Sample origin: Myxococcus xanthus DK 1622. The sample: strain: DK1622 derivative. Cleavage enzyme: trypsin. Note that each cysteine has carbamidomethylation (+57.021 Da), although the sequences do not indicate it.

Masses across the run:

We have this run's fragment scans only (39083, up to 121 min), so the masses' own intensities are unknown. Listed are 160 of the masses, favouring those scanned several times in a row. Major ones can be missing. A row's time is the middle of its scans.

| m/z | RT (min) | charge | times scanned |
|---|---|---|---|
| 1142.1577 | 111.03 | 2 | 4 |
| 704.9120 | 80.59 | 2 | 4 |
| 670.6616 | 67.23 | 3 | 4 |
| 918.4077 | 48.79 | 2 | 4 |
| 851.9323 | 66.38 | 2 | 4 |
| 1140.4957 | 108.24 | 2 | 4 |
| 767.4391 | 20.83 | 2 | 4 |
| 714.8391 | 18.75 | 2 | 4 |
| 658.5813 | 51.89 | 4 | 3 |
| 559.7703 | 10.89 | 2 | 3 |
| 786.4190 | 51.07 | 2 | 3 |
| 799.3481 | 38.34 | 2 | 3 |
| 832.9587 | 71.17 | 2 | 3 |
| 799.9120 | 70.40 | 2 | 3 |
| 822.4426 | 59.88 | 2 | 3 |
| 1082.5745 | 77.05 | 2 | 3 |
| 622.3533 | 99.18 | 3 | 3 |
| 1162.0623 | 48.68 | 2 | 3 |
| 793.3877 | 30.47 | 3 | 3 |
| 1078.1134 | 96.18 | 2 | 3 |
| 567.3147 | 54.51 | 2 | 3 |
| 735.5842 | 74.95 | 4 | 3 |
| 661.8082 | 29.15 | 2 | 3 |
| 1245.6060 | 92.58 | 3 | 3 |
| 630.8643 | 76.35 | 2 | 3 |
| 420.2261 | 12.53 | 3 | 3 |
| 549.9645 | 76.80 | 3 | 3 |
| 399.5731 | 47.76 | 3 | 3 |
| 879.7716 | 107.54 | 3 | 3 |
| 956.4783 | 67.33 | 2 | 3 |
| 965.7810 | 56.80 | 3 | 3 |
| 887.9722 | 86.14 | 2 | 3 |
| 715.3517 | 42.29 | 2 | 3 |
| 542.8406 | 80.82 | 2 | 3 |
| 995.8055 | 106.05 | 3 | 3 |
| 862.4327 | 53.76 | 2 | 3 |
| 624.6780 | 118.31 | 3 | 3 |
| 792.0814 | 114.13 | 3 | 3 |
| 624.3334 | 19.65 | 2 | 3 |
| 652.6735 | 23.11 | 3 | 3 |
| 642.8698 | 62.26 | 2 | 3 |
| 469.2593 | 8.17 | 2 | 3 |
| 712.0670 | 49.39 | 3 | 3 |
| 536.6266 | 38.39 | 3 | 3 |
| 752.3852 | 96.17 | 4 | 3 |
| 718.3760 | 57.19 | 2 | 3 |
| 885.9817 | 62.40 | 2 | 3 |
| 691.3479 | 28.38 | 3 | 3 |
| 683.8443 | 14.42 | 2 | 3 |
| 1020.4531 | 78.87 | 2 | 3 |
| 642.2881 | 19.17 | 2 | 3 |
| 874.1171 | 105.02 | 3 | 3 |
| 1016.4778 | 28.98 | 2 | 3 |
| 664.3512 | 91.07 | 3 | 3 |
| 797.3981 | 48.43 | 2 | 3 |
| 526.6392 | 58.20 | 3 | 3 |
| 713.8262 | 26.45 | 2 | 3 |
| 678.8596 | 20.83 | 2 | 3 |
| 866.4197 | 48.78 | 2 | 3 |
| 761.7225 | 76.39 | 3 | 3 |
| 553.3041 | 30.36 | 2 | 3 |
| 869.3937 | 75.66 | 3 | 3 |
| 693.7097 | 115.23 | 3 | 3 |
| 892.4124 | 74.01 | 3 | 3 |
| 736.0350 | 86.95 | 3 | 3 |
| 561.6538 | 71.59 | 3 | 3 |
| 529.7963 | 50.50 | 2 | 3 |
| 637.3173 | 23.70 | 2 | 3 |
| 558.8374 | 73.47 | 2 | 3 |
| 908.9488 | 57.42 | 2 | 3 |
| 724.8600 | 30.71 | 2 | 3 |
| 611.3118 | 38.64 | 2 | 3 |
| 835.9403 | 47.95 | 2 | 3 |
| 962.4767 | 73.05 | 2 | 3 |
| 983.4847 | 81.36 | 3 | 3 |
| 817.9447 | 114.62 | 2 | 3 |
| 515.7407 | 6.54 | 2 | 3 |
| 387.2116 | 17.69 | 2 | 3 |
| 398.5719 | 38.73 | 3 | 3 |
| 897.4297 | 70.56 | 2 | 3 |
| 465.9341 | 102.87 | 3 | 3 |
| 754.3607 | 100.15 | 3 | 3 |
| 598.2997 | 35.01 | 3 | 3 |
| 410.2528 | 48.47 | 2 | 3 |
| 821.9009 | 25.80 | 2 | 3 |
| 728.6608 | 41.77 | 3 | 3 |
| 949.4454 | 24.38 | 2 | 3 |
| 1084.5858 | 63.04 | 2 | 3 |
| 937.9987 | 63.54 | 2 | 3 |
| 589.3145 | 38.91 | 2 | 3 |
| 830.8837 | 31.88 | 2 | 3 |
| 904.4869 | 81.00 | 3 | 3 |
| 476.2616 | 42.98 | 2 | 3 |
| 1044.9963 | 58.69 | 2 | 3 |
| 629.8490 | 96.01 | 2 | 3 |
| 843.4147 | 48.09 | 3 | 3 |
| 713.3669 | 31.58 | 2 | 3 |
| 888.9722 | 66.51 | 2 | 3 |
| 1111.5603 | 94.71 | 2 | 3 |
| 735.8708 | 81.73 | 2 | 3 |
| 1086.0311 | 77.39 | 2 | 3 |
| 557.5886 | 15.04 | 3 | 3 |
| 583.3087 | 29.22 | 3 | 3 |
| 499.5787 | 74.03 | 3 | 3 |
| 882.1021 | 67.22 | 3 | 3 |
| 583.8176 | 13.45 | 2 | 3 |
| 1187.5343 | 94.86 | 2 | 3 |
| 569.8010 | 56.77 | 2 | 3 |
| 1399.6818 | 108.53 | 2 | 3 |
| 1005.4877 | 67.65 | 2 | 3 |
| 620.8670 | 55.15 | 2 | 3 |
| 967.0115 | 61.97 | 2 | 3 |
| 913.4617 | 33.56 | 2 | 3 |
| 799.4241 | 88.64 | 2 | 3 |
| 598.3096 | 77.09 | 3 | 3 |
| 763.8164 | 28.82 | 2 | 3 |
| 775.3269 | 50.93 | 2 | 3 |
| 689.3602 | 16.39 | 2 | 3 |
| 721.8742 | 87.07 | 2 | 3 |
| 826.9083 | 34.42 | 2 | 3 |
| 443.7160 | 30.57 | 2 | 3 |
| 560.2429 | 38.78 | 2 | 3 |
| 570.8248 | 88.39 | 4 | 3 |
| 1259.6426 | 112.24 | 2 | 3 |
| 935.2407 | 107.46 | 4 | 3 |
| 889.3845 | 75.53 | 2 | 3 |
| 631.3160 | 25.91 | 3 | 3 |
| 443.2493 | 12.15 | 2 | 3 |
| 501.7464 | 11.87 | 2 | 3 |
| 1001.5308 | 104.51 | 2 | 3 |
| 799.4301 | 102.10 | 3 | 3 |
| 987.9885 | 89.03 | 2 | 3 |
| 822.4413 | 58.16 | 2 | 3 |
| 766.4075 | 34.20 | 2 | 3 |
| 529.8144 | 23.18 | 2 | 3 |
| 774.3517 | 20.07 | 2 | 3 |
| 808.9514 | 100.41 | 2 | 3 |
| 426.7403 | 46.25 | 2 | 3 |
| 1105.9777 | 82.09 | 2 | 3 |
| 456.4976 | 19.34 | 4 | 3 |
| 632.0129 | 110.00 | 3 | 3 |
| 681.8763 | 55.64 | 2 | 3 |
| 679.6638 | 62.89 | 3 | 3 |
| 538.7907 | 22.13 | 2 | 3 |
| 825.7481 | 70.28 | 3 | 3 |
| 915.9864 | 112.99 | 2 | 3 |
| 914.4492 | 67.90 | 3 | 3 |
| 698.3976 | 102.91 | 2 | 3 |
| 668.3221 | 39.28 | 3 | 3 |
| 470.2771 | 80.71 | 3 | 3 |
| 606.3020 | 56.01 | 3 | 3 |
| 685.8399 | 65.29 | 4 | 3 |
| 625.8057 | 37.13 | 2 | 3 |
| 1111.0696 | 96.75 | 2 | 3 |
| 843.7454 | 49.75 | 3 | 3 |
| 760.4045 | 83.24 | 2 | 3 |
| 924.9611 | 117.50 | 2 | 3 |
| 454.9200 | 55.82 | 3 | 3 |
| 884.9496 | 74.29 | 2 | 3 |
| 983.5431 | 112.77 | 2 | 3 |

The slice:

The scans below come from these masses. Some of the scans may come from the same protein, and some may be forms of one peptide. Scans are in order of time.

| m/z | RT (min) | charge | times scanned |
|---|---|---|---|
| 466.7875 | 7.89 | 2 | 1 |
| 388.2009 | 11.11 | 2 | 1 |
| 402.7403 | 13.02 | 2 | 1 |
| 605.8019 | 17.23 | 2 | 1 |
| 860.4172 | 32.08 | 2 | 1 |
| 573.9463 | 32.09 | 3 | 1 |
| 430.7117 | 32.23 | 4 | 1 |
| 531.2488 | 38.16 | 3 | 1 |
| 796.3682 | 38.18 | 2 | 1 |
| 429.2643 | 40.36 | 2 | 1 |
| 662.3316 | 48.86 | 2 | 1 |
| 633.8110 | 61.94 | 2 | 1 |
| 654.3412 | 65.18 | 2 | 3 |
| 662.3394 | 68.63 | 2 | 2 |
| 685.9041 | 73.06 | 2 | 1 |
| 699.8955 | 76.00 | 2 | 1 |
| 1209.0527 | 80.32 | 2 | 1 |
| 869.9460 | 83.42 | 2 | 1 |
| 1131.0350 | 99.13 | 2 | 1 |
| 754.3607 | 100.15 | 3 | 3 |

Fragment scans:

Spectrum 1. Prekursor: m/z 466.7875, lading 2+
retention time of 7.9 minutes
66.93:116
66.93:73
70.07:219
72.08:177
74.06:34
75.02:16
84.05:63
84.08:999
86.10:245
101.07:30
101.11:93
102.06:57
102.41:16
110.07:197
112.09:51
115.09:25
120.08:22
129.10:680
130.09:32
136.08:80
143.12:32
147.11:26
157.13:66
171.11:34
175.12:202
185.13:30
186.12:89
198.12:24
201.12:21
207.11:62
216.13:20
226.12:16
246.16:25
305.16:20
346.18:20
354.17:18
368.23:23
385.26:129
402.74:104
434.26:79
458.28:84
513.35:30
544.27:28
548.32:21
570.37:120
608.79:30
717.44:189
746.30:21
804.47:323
Leading candidate: KSFGKPIR
Estimated probability: 99%
From: Cyclohexane-1-carbonyl-CoA dehydrogenase (MXAN_3797, Q1D5U4)
Annotated peaks: 84.08 (imm. K-NH3) | 804.47 (y7) | 86.10 (imm. L/I) | 70.07 (imm. P) | 175.12 (y1) | 717.44 (y6) | 385.26 (y3) | 570.37 (y5) | 402.74 (y7^2+) | 101.11 (a1) | 458.28 (precursor-NH3^2+) | 112.09 (imm. R-NH3) | 513.35 (y4) | 198.12 (b2-H2O) | 368.23 (y3-NH3) | 120.08 (imm. F) | 548.32 (b5) | 346.18 (b3-NH3) | 216.13 (b2)

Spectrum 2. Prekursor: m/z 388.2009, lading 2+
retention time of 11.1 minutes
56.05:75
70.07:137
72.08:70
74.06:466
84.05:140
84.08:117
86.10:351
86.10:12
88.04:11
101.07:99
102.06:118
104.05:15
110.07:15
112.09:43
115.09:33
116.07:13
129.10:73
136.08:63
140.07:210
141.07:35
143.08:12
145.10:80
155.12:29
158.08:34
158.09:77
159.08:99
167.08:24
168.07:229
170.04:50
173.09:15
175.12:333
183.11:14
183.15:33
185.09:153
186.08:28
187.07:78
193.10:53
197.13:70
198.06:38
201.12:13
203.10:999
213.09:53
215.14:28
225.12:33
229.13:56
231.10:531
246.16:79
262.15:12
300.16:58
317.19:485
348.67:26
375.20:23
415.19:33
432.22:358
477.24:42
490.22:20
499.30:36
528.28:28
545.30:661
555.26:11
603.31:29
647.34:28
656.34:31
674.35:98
Leading candidate: TELDAAR
Estimated probability: 50%
Other contenders: TEIDAAR 50%
From: Cyclohexane-1-carbonyl-CoA dehydrogenase (MXAN_3797, Q1D5U4)
Annotated peaks (top candidate): 203.10 (a2) | 545.30 (y5) | 231.10 (b2) | 317.19 (y3) | 74.06 (a1) | 432.22 (y4) | 86.10 (imm. L/I) | 175.12 (y1) | 84.05 (imm. E-H2O) | 102.06 (imm. E) | 159.08 (DA-CO internal) | 674.35 (y6) | 246.16 (y2) | 187.07 (DA internal) | 158.09 (y1-NH3) | 300.16 (LDA internal) | 229.13 (y2-NH3) | 213.09 (b2-H2O) | 112.09 (imm. R-NH3) | 415.19 (y4-NH3) | 115.09 (AA-CO internal) | 656.34 (y6-H2O) | 528.28 (y5-NH3) | 143.08 (AA internal) | 88.04 (imm. D)

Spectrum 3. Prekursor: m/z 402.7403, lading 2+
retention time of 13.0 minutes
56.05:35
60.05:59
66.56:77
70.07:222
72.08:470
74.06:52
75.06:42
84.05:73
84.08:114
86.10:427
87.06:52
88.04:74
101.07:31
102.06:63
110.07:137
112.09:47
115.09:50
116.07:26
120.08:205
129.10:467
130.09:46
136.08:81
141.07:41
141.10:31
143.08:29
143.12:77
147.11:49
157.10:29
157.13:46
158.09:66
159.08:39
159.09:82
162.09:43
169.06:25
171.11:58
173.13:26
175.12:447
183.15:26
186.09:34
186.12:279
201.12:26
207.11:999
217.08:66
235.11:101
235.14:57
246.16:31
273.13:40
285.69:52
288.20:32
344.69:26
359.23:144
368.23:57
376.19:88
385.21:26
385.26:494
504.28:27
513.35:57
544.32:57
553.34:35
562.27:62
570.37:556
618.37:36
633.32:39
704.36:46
Compared with scan 1, the neutral mass is about 128.09 Da lighter. The peaks in common include that scan's y1, y3, y4 and y5.
Leading candidate: SFGKPIR
Estimated probability: 99%
From: Cyclohexane-1-carbonyl-CoA dehydrogenase (MXAN_3797, Q1D5U4)
Annotated peaks: 207.11 (a2) | 570.37 (y5) | 385.26 (y3) | 175.12 (y1) | 86.10 (imm. L/I) | 186.12 (GK internal) | 70.07 (imm. P) | 120.08 (imm. F) | 359.23 (y6^2+) | 84.08 (imm. K-NH3) | 235.11 (b2) | 158.09 (y1-NH3) | 60.05 (a1) | 513.35 (y4) | 368.23 (y3-NH3) | 285.69 (y5^2+) | 112.09 (imm. R-NH3) | 553.34 (y5-NH3) | 288.20 (y2)

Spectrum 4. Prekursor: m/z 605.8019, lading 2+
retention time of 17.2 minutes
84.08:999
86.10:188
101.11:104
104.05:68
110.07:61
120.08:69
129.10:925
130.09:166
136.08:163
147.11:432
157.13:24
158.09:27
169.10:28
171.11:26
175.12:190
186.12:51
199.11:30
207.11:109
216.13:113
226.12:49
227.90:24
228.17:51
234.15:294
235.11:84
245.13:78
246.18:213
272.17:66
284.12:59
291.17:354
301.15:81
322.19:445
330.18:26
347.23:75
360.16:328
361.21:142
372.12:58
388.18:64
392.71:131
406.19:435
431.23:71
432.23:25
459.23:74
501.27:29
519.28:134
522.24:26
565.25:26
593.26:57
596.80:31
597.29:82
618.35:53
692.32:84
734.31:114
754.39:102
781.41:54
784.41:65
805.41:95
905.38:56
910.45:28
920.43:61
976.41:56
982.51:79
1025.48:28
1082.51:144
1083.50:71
Leading candidate: KGDEYVIN(deam)GSK
Estimated probability: 99%
From: Cyclohexane-1-carbonyl-CoA dehydrogenase (MXAN_3797, Q1D5U4)
Annotated peaks: 84.08 (imm. K-NH3) | 129.10 (y1-H2O) | 406.19 (y4) | 147.11 (y1) | 291.17 (y3) | 234.15 (y2) | 86.10 (imm. L/I) | 130.09 (y1-NH3) | 136.08 (imm. Y) | 519.28 (y5) | 216.13 (y2-H2O) | 101.11 (a1) | 805.41 (b7) | 692.32 (b6) | 597.29 (precursor-NH3^2+) | 301.15 (b3) | 388.18 (y4-H2O) | 920.43 (b8) | 284.12 (b3-NH3) | 593.26 (b5) | 781.41 (y7) | 618.35 (y6) | 186.12 (b2) | 596.80 (precursor-H2O^2+) | 501.27 (y5-H2O) | 910.45 (y8) | 169.10 (b2-NH3) | 1025.48 (y9)

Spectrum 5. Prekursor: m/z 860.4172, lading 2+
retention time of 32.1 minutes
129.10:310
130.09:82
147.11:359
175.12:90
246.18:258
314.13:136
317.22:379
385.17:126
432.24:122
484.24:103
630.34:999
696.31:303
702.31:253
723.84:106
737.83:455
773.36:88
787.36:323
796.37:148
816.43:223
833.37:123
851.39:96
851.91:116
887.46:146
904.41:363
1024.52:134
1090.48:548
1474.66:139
Leading candidate: KWDEHHAWPTDAVK
Estimated probability: 99%
From: Cyclohexane-1-carbonyl-CoA dehydrogenase (MXAN_3797, Q1D5U4)
Annotated peaks: 630.34 (y6) | 1090.48 (b8) | 737.83 (b12^2+) | 317.22 (y3) | 904.41 (b7) | 147.11 (y1) | 787.36 (b13^2+) | 129.10 (y1-H2O) | 696.31 (b5) | 246.18 (y2) | 702.31 (b11^2+) | 816.43 (y7) | 796.37 (y13^2+) | 887.46 (y8) | 1474.66 (b12) | 314.13 (PTD internal) | 1024.52 (y9) | 385.17 (PTDA internal) | 833.37 (b6) | 432.24 (y4) | 851.91 (precursor-NH3^2+) | 484.24 (PTDAV internal) | 130.09 (y1-NH3)

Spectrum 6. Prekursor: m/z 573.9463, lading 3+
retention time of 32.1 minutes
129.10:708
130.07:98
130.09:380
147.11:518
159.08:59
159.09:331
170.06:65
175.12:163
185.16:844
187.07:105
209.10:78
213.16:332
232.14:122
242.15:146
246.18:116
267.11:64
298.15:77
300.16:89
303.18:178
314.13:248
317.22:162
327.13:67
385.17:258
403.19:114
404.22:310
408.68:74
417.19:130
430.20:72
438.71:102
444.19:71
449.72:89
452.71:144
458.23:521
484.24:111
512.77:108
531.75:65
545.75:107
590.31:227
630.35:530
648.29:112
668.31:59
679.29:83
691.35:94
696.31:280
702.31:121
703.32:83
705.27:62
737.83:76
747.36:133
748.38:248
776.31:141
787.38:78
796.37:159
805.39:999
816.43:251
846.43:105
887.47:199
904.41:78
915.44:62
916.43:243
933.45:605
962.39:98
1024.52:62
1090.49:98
The same neutral mass as scan 5, in a different charge state and at about the same time. Recurring here: that scan's b12^2+, y1, y2, y3, y6, y7, y9 and y13^2+.
Leading candidate: KWDEHHAWPTDAVK
Estimated probability: 99%
From: Cyclohexane-1-carbonyl-CoA dehydrogenase (MXAN_3797, Q1D5U4)
Annotated peaks: 129.10 (y1-H2O) | 630.35 (y6) | 147.11 (y1) | 130.09 (y1-NH3) | 159.09 (imm. W) | 696.31 (b5) | 385.17 (PTDA internal) | 816.43 (y7) | 314.13 (PTD internal) | 317.22 (y3) | 796.37 (y13^2+) | 452.71 (b7^2+) | 417.19 (b6^2+) | 702.31 (b11^2+) | 246.18 (y2) | 484.24 (PTDAV internal) | 512.77 (y9^2+) | 545.75 (b8^2+) | 1090.49 (b8) | 703.32 (y12^2+) | 679.29 (b5-NH3) | 904.41 (b7) | 298.15 (b2-NH3) | 737.83 (b12^2+) | 408.68 (b6-NH3^2+) | 444.19 (b7-NH3^2+) | 1024.52 (y9) | 668.31 (a5)

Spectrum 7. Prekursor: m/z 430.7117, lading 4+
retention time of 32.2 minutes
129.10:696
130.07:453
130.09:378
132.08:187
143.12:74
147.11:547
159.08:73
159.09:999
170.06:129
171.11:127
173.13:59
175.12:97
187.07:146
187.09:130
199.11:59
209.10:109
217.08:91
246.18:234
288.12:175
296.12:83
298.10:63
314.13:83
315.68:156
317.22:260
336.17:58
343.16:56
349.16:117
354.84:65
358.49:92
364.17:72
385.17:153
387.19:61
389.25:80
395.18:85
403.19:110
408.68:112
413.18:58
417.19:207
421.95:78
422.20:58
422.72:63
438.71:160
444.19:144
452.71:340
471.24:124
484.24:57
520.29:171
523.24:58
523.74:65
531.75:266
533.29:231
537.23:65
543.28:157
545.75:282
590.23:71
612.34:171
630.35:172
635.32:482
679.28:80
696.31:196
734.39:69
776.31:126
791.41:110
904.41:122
The same neutral mass as scan 6, at another charge and at about the same time. Recurring here: that scan's b6^2+, b7, b7^2+, b8^2+, y1, y2, y3 and y6.
Leading candidate: KWDEHHAWPTDAVK
Estimated probability: 99%
From: Cyclohexane-1-carbonyl-CoA dehydrogenase (MXAN_3797, Q1D5U4)
Annotated peaks: 159.09 (imm. W) | 129.10 (y1-H2O) | 147.11 (y1) | 130.09 (y1-NH3) | 452.71 (b7^2+) | 545.75 (b8^2+) | 317.22 (y3) | 246.18 (y2) | 533.29 (y5) | 417.19 (b6^2+) | 696.31 (b5) | 288.12 (TDA internal) | 630.35 (y6) | 612.34 (y6-H2O) | 315.68 (y6^2+) | 385.17 (PTDA internal) | 187.07 (DA internal) | 444.19 (b7-NH3^2+) | 171.11 (AV internal) | 904.41 (b7) | 408.68 (b6-NH3^2+) | 209.10 (HA internal) | 217.08 (TD internal) | 395.18 (HAW internal) | 314.13 (PTD internal) | 296.12 (PTD-H2O internal) | 679.28 (b5-NH3) | 143.12 (AV-CO internal) | 159.08 (DA-CO internal) | 364.17 (b8^3+) | 537.23 (b8-NH3^2+) | 387.19 (TDAV internal) | 199.11 (PT internal) | 413.18 (b3-NH3) | 484.24 (PTDAV internal)

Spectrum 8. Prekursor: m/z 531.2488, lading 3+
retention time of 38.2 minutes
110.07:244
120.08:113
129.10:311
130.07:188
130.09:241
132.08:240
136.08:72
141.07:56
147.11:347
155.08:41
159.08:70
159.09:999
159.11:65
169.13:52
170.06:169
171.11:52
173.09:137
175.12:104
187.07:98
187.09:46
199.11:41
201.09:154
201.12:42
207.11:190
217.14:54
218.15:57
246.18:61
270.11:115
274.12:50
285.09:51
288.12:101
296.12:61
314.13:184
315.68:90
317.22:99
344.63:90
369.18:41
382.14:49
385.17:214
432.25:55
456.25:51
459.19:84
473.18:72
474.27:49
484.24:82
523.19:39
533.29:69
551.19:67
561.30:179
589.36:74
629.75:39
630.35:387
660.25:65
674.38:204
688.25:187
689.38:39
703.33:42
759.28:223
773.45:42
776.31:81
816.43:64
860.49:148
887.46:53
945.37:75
Against scan 6, the neutral mass is about 128.09 Da lighter. Recurring here: that scan's y1, y2, y3, y6, y7 and y12^2+. Moved by the same mass: that scan's b7 to 776.31 (b6 here).
Leading candidate: WDEHHAWPTDAVK
Estimated probability: 99%
From: Cyclohexane-1-carbonyl-CoA dehydrogenase (MXAN_3797, Q1D5U4)
Annotated peaks: 159.09 (imm. W) | 630.35 (y6) | 147.11 (y1) | 129.10 (y1-H2O) | 110.07 (imm. H) | 130.09 (y1-NH3) | 385.17 (PTDA internal) | 314.13 (PTD internal) | 270.11 (TDA-H2O internal) | 288.12 (TDA internal) | 317.22 (y3) | 315.68 (y6^2+) | 484.24 (PTDAV internal) | 776.31 (b6) | 533.29 (y5) | 159.11 (y3^2+) | 816.43 (y7) | 296.12 (PTD-H2O internal) | 246.18 (y2) | 432.25 (y4) | 887.46 (y8) | 274.12 (a2) | 382.14 (DEH internal) | 703.33 (y12^2+)

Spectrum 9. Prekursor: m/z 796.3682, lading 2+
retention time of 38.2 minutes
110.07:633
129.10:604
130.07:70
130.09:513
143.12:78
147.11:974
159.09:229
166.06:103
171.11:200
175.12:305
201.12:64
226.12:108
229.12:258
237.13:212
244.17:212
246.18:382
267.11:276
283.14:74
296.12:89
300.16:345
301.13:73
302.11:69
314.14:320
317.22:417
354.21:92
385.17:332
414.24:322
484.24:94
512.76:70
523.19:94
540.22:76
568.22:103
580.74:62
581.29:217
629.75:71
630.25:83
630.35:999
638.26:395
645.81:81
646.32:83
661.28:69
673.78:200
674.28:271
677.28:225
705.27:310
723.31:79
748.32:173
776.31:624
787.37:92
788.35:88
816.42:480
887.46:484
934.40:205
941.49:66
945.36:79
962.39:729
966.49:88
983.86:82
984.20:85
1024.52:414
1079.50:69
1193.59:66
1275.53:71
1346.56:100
The same neutral mass as scan 8, in a different charge state and at about the same time. Shared peaks include scan 8's b6, y1, y2, y3, y6, y7 and y8.
Leading candidate: WDEHHAWPTDAVK
Estimated probability: 99%
From: Cyclohexane-1-carbonyl-CoA dehydrogenase (MXAN_3797, Q1D5U4)
Annotated peaks: 630.35 (y6) | 147.11 (y1) | 962.39 (b7) | 110.07 (imm. H) | 776.31 (b6) | 129.10 (y1-H2O) | 130.09 (y1-NH3) | 887.46 (y8) | 816.42 (y7) | 317.22 (y3) | 1024.52 (y9) | 638.26 (b10^2+) | 246.18 (y2) | 385.17 (PTDA internal) | 414.24 (y4-H2O) | 314.14 (PTD internal) | 705.27 (b5) | 267.11 (EH internal) | 674.28 (b11^2+ isotope) | 159.09 (imm. W) | 677.28 (a5) | 581.29 (y10^2+) | 934.40 (a7) | 673.78 (b11^2+) | 171.11 (AV internal) | 568.22 (b4) | 1346.56 (b11) | 484.24 (PTDAV internal) | 787.37 (precursor-H2O^2+) | 296.12 (PTD-H2O internal) | 646.32 (y11^2+ isotope) | 645.81 (y11^2+) | 723.31 (b12^2+) | 143.12 (AV-CO internal) | 540.22 (a4) | 1275.53 (b10) | 512.76 (y9^2+) | 302.11 (b2) | 580.74 (b9^2+)

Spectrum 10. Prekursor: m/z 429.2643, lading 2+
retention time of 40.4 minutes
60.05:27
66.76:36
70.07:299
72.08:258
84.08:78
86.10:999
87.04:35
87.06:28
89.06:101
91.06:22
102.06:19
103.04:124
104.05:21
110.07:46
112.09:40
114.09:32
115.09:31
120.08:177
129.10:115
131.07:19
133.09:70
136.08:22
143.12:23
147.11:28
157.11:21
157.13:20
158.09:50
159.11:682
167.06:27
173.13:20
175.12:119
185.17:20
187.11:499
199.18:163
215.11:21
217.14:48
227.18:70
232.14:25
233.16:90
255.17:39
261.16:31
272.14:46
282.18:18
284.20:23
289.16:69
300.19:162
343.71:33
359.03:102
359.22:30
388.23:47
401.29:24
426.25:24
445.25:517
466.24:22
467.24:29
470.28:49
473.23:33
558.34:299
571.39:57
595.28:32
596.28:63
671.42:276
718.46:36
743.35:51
Leading candidate: SVLLGVGGR
Estimated probability: 99%
From: Uncharacterized protein (MXAN_1996, Q1DAU2)
Annotated peaks: 86.10 (imm. L/I) | 159.11 (a2) | 445.25 (y5) | 187.11 (b2) | 558.34 (y6) | 671.42 (y7) | 72.08 (imm. V) | 199.18 (LL-CO internal) | 300.19 (b3) | 175.12 (y1) | 227.18 (LL internal) | 289.16 (y3) | 158.09 (y1-NH3) | 388.23 (y4) | 272.14 (y3-NH3) | 112.09 (imm. R-NH3) | 60.05 (a1) | 232.14 (y2) | 284.20 (LLG internal) | 157.11 (y1-H2O) | 215.11 (y2-NH3) | 282.18 (b3-H2O)

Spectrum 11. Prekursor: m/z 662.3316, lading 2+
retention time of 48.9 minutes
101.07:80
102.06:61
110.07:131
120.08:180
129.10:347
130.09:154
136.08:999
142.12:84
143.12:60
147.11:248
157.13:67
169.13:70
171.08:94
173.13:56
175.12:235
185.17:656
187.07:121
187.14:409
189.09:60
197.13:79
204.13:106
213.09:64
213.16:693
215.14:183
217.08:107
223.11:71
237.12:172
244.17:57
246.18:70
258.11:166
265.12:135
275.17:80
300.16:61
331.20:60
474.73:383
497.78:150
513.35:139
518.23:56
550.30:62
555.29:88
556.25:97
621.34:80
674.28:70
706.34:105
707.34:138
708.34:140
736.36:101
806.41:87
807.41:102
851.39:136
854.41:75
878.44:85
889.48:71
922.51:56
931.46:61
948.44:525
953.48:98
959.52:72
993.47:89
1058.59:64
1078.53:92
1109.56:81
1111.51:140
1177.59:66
Leading candidate: ADAIVLM(ox)TMTNK
Estimated probability: 45%
Other contenders: ADAIVLMTM(ox)TNK 45%
From: Cyclohexane-1-carbonyl-CoA dehydrogenase (MXAN_3797, Q1D5U4)
Annotated peaks (top candidate): 129.10 (y1-H2O) | 147.11 (y1) | 258.11 (b3) | 130.09 (y1-NH3) | 187.07 (b2) | 953.48 (y8) | 854.41 (y7) | 889.48 (y8-CH4SO)

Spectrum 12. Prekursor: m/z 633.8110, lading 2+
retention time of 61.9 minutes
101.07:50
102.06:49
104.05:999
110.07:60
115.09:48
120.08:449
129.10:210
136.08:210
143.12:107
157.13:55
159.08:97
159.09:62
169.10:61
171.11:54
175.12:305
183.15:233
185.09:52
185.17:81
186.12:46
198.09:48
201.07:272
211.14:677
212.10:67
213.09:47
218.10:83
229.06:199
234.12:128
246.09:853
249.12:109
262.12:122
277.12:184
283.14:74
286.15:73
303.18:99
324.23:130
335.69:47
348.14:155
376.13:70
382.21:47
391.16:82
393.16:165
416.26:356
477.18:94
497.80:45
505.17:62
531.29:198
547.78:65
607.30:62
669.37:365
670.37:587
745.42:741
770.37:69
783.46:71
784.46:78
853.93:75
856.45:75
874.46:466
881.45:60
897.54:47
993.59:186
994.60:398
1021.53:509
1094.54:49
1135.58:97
Leading candidate: MNFELTDIQR
Estimated probability: 99%
From: Cyclohexane-1-carbonyl-CoA dehydrogenase (MXAN_3797, Q1D5U4)
Annotated peaks: 104.05 (imm. M) | 246.09 (b2) | 745.42 (y6) | 1021.53 (y8) | 874.46 (y7) | 120.08 (imm. F) | 416.26 (y3) | 175.12 (y1) | 229.06 (b2-NH3) | 531.29 (y4) | 277.12 (FE internal) | 393.16 (b3) | 234.12 (NF-CO internal) | 262.12 (NF internal) | 249.12 (FE-CO internal) | 303.18 (y2) | 1135.58 (y9) | 218.10 (a2) | 391.16 (NFE internal) | 856.45 (y7-H2O) | 286.15 (y2-NH3) | 376.13 (b3-NH3) | 505.17 (b4-NH3) | 101.07 (imm. Q) | 102.06 (imm. E)

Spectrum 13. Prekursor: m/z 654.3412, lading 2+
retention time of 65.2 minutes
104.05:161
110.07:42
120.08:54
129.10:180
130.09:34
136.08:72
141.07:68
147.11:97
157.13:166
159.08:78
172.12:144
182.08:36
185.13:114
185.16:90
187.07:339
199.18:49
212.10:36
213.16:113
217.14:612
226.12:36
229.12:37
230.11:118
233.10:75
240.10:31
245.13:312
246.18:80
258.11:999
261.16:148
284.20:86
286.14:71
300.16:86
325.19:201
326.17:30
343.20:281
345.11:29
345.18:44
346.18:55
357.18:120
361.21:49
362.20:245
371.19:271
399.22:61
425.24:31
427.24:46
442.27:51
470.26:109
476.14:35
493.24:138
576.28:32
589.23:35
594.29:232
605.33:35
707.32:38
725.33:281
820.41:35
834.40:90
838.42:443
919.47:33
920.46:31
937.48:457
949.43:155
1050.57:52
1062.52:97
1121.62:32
Leading candidate: ADAIVLMTMTNK
Estimated probability: 99%
From: Cyclohexane-1-carbonyl-CoA dehydrogenase (MXAN_3797, Q1D5U4)
Annotated peaks: 258.11 (b3) | 217.14 (LM-CO internal) | 937.48 (y8) | 838.42 (y7) | 187.07 (b2) | 245.13 (LM internal) | 343.20 (a4) | 725.33 (y6) | 371.19 (b4) | 362.20 (y3) | 594.29 (y5) | 129.10 (y1-H2O) | 157.13 (AI-CO internal) | 104.05 (imm. M) | 261.16 (y2) | 493.24 (y4) | 230.11 (a3) | 185.13 (AI internal) | 213.16 (IV internal) | 470.26 (b5) | 147.11 (y1) | 185.16 (IV-CO internal) | 284.20 (AIV internal) | 300.16 (DAI internal) | 159.08 (a2) | 233.10 (MT internal) | 399.22 (DAIV internal) | 346.18 (LMT internal) | 1050.57 (y9) | 442.27 (a5) | 345.18 (y3-NH3) | 707.32 (y6-H2O) | 820.41 (y7-H2O) | 130.09 (y1-NH3) | 919.47 (y8-H2O) | 576.28 (y5-H2O) | 240.10 (b3-H2O) | 920.46 (y8-NH3)

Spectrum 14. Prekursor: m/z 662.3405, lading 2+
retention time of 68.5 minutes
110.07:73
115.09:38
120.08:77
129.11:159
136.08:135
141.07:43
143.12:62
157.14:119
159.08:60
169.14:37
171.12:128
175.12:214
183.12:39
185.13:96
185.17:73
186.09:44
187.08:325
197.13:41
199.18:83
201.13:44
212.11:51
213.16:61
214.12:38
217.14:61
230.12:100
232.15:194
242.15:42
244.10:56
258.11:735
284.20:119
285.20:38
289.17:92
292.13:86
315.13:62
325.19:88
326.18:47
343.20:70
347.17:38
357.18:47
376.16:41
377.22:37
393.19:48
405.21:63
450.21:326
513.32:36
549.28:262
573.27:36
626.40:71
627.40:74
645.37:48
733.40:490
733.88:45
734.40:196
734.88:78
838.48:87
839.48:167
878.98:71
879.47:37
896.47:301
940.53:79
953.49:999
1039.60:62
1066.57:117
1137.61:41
Leading candidate: ADAIVLMTM(ox)TNK
Estimated probability: 40%
Other contenders: ADAIVLM(ox)TMTNK 25%
From: Cyclohexane-1-carbonyl-CoA dehydrogenase (MXAN_3797, Q1D5U4), if the peptide is right
Annotated peaks (top candidate): 953.49 (y8) | 258.11 (b3) | 284.20 (AIV internal) | 1066.57 (y9) | 230.12 (a3) | 1137.61 (y10)

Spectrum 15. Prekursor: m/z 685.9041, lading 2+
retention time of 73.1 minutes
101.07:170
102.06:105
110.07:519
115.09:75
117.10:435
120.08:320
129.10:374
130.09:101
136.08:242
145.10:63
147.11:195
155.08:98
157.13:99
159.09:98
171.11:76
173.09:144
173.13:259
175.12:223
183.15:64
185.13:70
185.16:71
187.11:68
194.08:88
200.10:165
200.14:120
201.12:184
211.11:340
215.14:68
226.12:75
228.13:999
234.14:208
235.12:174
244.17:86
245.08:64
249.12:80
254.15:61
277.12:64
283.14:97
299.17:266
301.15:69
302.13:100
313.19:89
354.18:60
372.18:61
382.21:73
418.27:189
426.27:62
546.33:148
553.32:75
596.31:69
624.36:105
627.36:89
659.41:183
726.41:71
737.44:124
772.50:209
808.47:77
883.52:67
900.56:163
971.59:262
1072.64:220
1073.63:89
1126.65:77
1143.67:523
Leading candidate: VQATAQLLQALSK
Estimated probability: 99%
From: Uncharacterized protein (MXAN_1996, Q1DAU2)
Annotated peaks: 228.13 (b2) | 1143.67 (y11) | 129.10 (y1-H2O) | 211.11 (b2-NH3) | 299.17 (b3) | 971.59 (y9) | 173.13 (LS-CO internal) | 1072.64 (y10) | 772.50 (y7) | 234.14 (y2) | 147.11 (y1) | 418.27 (y4) | 201.12 (LS internal) | 659.41 (y6) | 101.07 (imm. Q) | 200.10 (QA internal) | 900.56 (y8) | 546.33 (y5) | 173.09 (AT internal) | 200.14 (a2) | 130.09 (y1-NH3) | 157.13 (AL-CO internal) | 155.08 (AT-H2O internal) | 283.14 (QAT-H2O internal) | 313.19 (AQL internal) | 627.36 (y12-H2O^2+) | 1126.65 (y11-NH3) | 382.21 (b4-H2O) | 185.13 (AL internal) | 301.15 (QAT internal) | 883.52 (y8-NH3) | 145.10 (AT-CO internal) | 426.27 (AQLL internal)
Looks chimeric with: EDVDVHDGLEHALAALGHR (3+, m/z 685.34): 175.12 (y1) | 245.08 (b2) | 553.32 (y5) | 624.36 (y6) | 737.44 (y7) | 808.47 (y8)

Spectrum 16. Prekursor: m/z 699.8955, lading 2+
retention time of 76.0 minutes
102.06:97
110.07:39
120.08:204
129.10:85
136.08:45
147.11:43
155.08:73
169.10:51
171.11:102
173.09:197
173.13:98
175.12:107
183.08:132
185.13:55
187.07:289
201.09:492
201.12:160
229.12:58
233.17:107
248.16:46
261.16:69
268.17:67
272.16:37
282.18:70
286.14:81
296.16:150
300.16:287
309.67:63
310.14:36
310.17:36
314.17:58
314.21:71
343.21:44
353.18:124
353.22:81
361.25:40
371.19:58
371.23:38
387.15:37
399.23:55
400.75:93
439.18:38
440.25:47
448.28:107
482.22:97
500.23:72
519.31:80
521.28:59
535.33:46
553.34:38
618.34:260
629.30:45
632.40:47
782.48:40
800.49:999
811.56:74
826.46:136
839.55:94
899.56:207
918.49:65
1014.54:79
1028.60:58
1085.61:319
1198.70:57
Leading candidate: EALGEVPALASLTK
Estimated probability: 99%
From: Uncharacterized protein (MXAN_1996, Q1DAU2)
Annotated peaks: 800.49 (y8) | 201.09 (b2) | 1085.61 (y11) | 187.07 (GE internal) | 300.16 (LGE internal) | 899.56 (y9) | 173.09 (a2) | 201.12 (SL internal) | 296.16 (b3-H2O) | 183.08 (b2-H2O) | 353.18 (b4-H2O) | 448.28 (y4) | 171.11 (LG internal) | 173.13 (SL-CO internal) | 102.06 (a1) | 482.22 (b5-H2O) | 400.75 (y8^2+) | 129.10 (y1-H2O) | 353.22 (PALA internal) | 286.14 (GEV internal) | 519.31 (y5) | 500.23 (b5) | 282.18 (PAL internal) | 268.17 (VPA internal) | 229.12 (EV internal) | 371.19 (b4) | 1028.60 (y10) | 314.17 (b3) | 1198.70 (y12) | 399.23 (LGEV internal) | 185.13 (AL internal) | 169.10 (PA internal) | 632.40 (y6) | 440.25 (PALAS internal) | 248.16 (y2) | 147.11 (y1) | 361.25 (y3) | 782.48 (y8-H2O) | 272.16 (LAS internal)

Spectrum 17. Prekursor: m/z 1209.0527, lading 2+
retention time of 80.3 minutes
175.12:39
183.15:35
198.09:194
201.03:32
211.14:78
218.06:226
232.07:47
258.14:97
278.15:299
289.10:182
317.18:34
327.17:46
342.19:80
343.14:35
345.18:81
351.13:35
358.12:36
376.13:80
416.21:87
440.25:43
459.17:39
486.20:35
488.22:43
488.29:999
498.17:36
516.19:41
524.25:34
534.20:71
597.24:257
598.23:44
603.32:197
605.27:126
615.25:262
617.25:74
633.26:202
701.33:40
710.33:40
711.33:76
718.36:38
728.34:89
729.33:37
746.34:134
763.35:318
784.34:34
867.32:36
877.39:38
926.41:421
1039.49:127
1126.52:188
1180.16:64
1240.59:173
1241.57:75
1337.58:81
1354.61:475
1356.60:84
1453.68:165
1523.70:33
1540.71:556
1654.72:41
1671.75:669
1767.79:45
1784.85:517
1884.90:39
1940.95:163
Leading candidate: GCASTGVIMSVNNSLYCDPIMK
Estimated probability: 99%
From: Cyclohexane-1-carbonyl-CoA dehydrogenase (MXAN_3797, Q1D5U4)
Annotated peaks: 488.29 (y4) | 1671.75 (y14) | 1540.71 (y13) | 1784.85 (y15) | 1354.61 (y11) | 926.41 (y7) | 763.35 (y6) | 278.15 (y2) | 615.25 (b7-H2O) | 218.06 (b2) | 633.26 (b7) | 603.32 (y5) | 1126.52 (y9) | 289.10 (b3) | 1453.68 (y12) | 746.34 (b8) | 1039.49 (y8) | 605.27 (a7) | 258.14 (TGV internal) | 728.34 (b8-H2O) | 345.18 (STGV internal) | 1337.58 (y11-NH3) | 342.19 (PIM internal) | 376.13 (b4) | 211.14 (PI internal) | 534.20 (b6) | 232.07 (CA internal) | 1767.79 (y15-NH3) | 1654.72 (y14-NH3) | 516.19 (b6-H2O) | 459.17 (b5-H2O) | 718.36 (a8) | 877.39 (b9) | 358.12 (b4-H2O) | 183.15 (PI-CO internal) | 486.20 (CDPI internal) | 1523.70 (y13-NH3)

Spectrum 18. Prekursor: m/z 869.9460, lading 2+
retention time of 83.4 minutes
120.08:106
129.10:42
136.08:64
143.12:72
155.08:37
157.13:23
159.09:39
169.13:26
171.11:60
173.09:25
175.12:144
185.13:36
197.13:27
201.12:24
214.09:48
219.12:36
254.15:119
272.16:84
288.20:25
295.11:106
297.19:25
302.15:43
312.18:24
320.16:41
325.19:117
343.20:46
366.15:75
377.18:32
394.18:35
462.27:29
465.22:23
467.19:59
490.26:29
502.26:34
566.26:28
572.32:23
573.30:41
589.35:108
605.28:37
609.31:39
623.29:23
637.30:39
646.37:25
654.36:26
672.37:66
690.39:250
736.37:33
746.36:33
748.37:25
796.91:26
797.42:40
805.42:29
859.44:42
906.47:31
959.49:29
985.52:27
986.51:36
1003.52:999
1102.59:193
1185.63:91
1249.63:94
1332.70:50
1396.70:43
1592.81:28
Leading candidate: GITAFM(ox)VPTDTPGFIR
Estimated probability: 99%
From: Cyclohexane-1-carbonyl-CoA dehydrogenase (MXAN_3797, Q1D5U4)
Annotated peaks: 1003.52 (y9) | 690.39 (y6) | 1102.59 (y10) | 175.12 (y1) | 254.15 (b3-H2O) | 325.19 (b4-H2O) | 589.35 (y5) | 120.08 (imm. F) | 295.11 (FM(ox) internal) | 1249.63 (y11) | 1185.63 (y11-CH4SO) | 272.16 (b3) | 366.15 (AFM(ox) internal) | 143.12 (a2) | 672.37 (b7-CH4SO) | 171.11 (b2) | 467.19 (TAFM(ox) internal) | 1332.70 (y12-CH4SO) | 343.20 (b4) | 302.15 (PGF internal) | 1396.70 (y12) | 320.16 (TAF internal) | 573.30 (b6-CH4SO) | 609.31 (a6) | 637.30 (b6) | 155.08 (PG internal) | 394.18 (FM(ox)V internal) | 502.26 (y9^2+) | 736.37 (b7) | 906.47 (y8) | 462.27 (a5) | 490.26 (b5) | 805.42 (y7) | 197.13 (VP internal) | 169.13 (VP-CO internal) | 173.09 (TA internal) | 288.20 (y2) | 572.32 (y5-NH3) | 465.22 (AFM(ox)V internal)

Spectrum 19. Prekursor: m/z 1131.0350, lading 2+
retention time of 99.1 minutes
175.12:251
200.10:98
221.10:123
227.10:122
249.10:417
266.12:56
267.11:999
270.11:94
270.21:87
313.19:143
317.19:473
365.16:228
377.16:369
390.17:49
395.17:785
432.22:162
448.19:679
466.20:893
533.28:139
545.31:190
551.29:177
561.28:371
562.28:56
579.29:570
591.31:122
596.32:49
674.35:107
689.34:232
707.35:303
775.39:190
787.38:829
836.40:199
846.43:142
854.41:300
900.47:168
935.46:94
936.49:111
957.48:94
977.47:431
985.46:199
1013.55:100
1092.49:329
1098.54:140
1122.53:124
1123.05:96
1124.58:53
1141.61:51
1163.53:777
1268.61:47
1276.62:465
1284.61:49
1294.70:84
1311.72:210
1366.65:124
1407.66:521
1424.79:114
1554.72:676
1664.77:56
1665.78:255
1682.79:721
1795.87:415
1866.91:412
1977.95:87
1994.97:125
Leading candidate: EHQAIQFMIADMATEIDAAR
Estimated probability: 99%
From: Cyclohexane-1-carbonyl-CoA dehydrogenase (MXAN_3797, Q1D5U4)
Annotated peaks: 267.11 (b2) | 466.20 (b4) | 395.17 (b3) | 1163.53 (y11) | 1682.79 (y15) | 448.19 (b4-H2O) | 1554.72 (y14) | 579.29 (b5) | 1407.66 (y13) | 317.19 (y3) | 1276.62 (y12) | 977.47 (y9) | 249.10 (b2-H2O) | 1795.87 (y16) | 1866.91 (y17) | 561.28 (b5-H2O) | 377.16 (b3-H2O) | 1092.49 (y10) | 707.35 (b6) | 854.41 (b7) | 1665.78 (y15-NH3) | 175.12 (y1) | 689.34 (b6-H2O) | 836.40 (b7-H2O) | 985.46 (b8) | 545.31 (y5) | 775.39 (y7) | 551.29 (a5) | 432.22 (y4) | 313.19 (QAI internal) | 846.43 (y8) | 1098.54 (b9) | 1994.97 (y18) | 1122.53 (precursor-NH3^2+) | 674.35 (y6) | 200.10 (QA internal) | 1977.95 (y18-NH3) | 266.12 (HQ internal) | 1664.77 (y15-H2O) | 1284.61 (b11)

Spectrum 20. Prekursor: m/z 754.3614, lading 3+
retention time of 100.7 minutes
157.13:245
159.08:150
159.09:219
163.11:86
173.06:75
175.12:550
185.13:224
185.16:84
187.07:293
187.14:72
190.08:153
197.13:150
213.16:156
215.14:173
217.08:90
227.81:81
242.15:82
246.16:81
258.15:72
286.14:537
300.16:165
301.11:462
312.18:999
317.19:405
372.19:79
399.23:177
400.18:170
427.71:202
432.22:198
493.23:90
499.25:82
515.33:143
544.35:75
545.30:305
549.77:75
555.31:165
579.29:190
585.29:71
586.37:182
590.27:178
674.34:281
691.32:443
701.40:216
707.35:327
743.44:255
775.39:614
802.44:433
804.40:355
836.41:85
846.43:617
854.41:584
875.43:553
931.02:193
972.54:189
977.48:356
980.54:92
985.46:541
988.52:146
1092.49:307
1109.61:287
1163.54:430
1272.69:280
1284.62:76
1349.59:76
Same neutral mass as scan 19, at another charge, but 2 min later. The peaks in common include that scan's y4, y5, y6, y7, y8, y9, y10 and y11.
Leading candidate: EHQAIQFMIADMATEIDAAR
Estimated probability: 99%
From: Cyclohexane-1-carbonyl-CoA dehydrogenase (MXAN_3797, Q1D5U4)
Annotated peaks: 846.43 (y8) | 775.39 (y7) | 854.41 (b7) | 175.12 (y1) | 985.46 (b8) | 1163.54 (y11) | 317.19 (y3) | 977.48 (y9) | 707.35 (b6) | 1092.49 (y10) | 545.30 (y5) | 187.07 (AD internal) | 674.34 (y6) | 157.13 (AI-CO internal) | 185.13 (AI internal) | 427.71 (b7^2+) | 432.22 (y4) | 579.29 (b5) | 300.16 (IAD internal) | 159.08 (AD-CO internal) | 493.23 (b8^2+) | 836.41 (b7-H2O) | 242.15 (IQ internal) | 246.16 (y2) | 1284.62 (b11) | 549.77 (b9^2+) | 585.29 (b10^2+)
Looks chimeric with: DGQVVIRPIMYIALTYDHR (3+, m/z 754.07): 173.06 (b2) | 301.11 (b3) | 312.18 (y2) | 400.18 (b4) | 499.25 (b5) | 590.27 (y4) | 691.32 (y5) | 804.40 (y6) | 875.43 (y7) | 988.52 (y8) | 1109.61 (b10) | 1272.69 (b11)

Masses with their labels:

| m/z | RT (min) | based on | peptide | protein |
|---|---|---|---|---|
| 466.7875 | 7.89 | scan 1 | KSFGKPIR | Cyclohexane-1-carbonyl-CoA dehydrogenase (Q1D5U4) |
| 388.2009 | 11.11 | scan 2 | TELDAAR (I or L uncertain) | Cyclohexane-1-carbonyl-CoA dehydrogenase (Q1D5U4) |
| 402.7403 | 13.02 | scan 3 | SFGKPIR | Cyclohexane-1-carbonyl-CoA dehydrogenase (Q1D5U4) |
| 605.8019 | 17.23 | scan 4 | KGDEYVIN(deam)GSK | Cyclohexane-1-carbonyl-CoA dehydrogenase (Q1D5U4) |
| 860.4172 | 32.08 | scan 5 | KWDEHHAWPTDAVK | Cyclohexane-1-carbonyl-CoA dehydrogenase (Q1D5U4) |
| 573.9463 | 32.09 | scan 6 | KWDEHHAWPTDAVK | Cyclohexane-1-carbonyl-CoA dehydrogenase (Q1D5U4) |
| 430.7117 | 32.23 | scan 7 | KWDEHHAWPTDAVK | Cyclohexane-1-carbonyl-CoA dehydrogenase (Q1D5U4) |
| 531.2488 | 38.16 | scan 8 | WDEHHAWPTDAVK | Cyclohexane-1-carbonyl-CoA dehydrogenase (Q1D5U4) |
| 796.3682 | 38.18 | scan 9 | WDEHHAWPTDAVK | Cyclohexane-1-carbonyl-CoA dehydrogenase (Q1D5U4) |
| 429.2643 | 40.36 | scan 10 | SVLLGVGGR | Uncharacterized protein (Q1DAU2) |
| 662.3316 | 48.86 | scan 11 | ADAIVLM(ox)TMTNK (site uncertain) | Cyclohexane-1-carbonyl-CoA dehydrogenase (Q1D5U4) |
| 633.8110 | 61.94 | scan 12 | MNFELTDIQR | Cyclohexane-1-carbonyl-CoA dehydrogenase (Q1D5U4) |
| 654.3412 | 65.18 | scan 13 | ADAIVLMTMTNK | Cyclohexane-1-carbonyl-CoA dehydrogenase (Q1D5U4) |
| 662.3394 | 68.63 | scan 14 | ADAIVLMTM(ox)TNK (only a guess) | Cyclohexane-1-carbonyl-CoA dehydrogenase (Q1D5U4), if the peptide is right |
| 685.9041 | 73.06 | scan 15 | VQATAQLLQALSK | Uncharacterized protein (Q1DAU2) |
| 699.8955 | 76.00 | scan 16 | EALGEVPALASLTK | Uncharacterized protein (Q1DAU2) |
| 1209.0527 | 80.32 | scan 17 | GCASTGVIMSVNNSLYCDPIMK | Cyclohexane-1-carbonyl-CoA dehydrogenase (Q1D5U4) |
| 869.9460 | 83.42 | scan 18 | GITAFM(ox)VPTDTPGFIR | Cyclohexane-1-carbonyl-CoA dehydrogenase (Q1D5U4) |
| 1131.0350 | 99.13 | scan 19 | EHQAIQFMIADMATEIDAAR | Cyclohexane-1-carbonyl-CoA dehydrogenase (Q1D5U4) |
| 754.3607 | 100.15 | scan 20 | EHQAIQFMIADMATEIDAAR | Cyclohexane-1-carbonyl-CoA dehydrogenase (Q1D5U4) |

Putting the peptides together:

- Scans 1, 2, 3, 4, 5, 6, 7, 8, 9, 11, 12, 13, 17, 18, 19 and 20: 11 peptides of Cyclohexane-1-carbonyl-CoA dehydrogenase (MXAN_3797, Q1D5U4). These scans cover residues 1-10, 30-43, 79-100, 144-154, 163-174, 180-195 and 269-296 of its 380 residues. Scan 14 may belong here too.
- Scans 10, 15 and 16: 3 peptides of Uncharacterized protein (MXAN_1996, Q1DAU2). These scans cover residues 52-60, 138-151 and 218-230 of its 251 residues.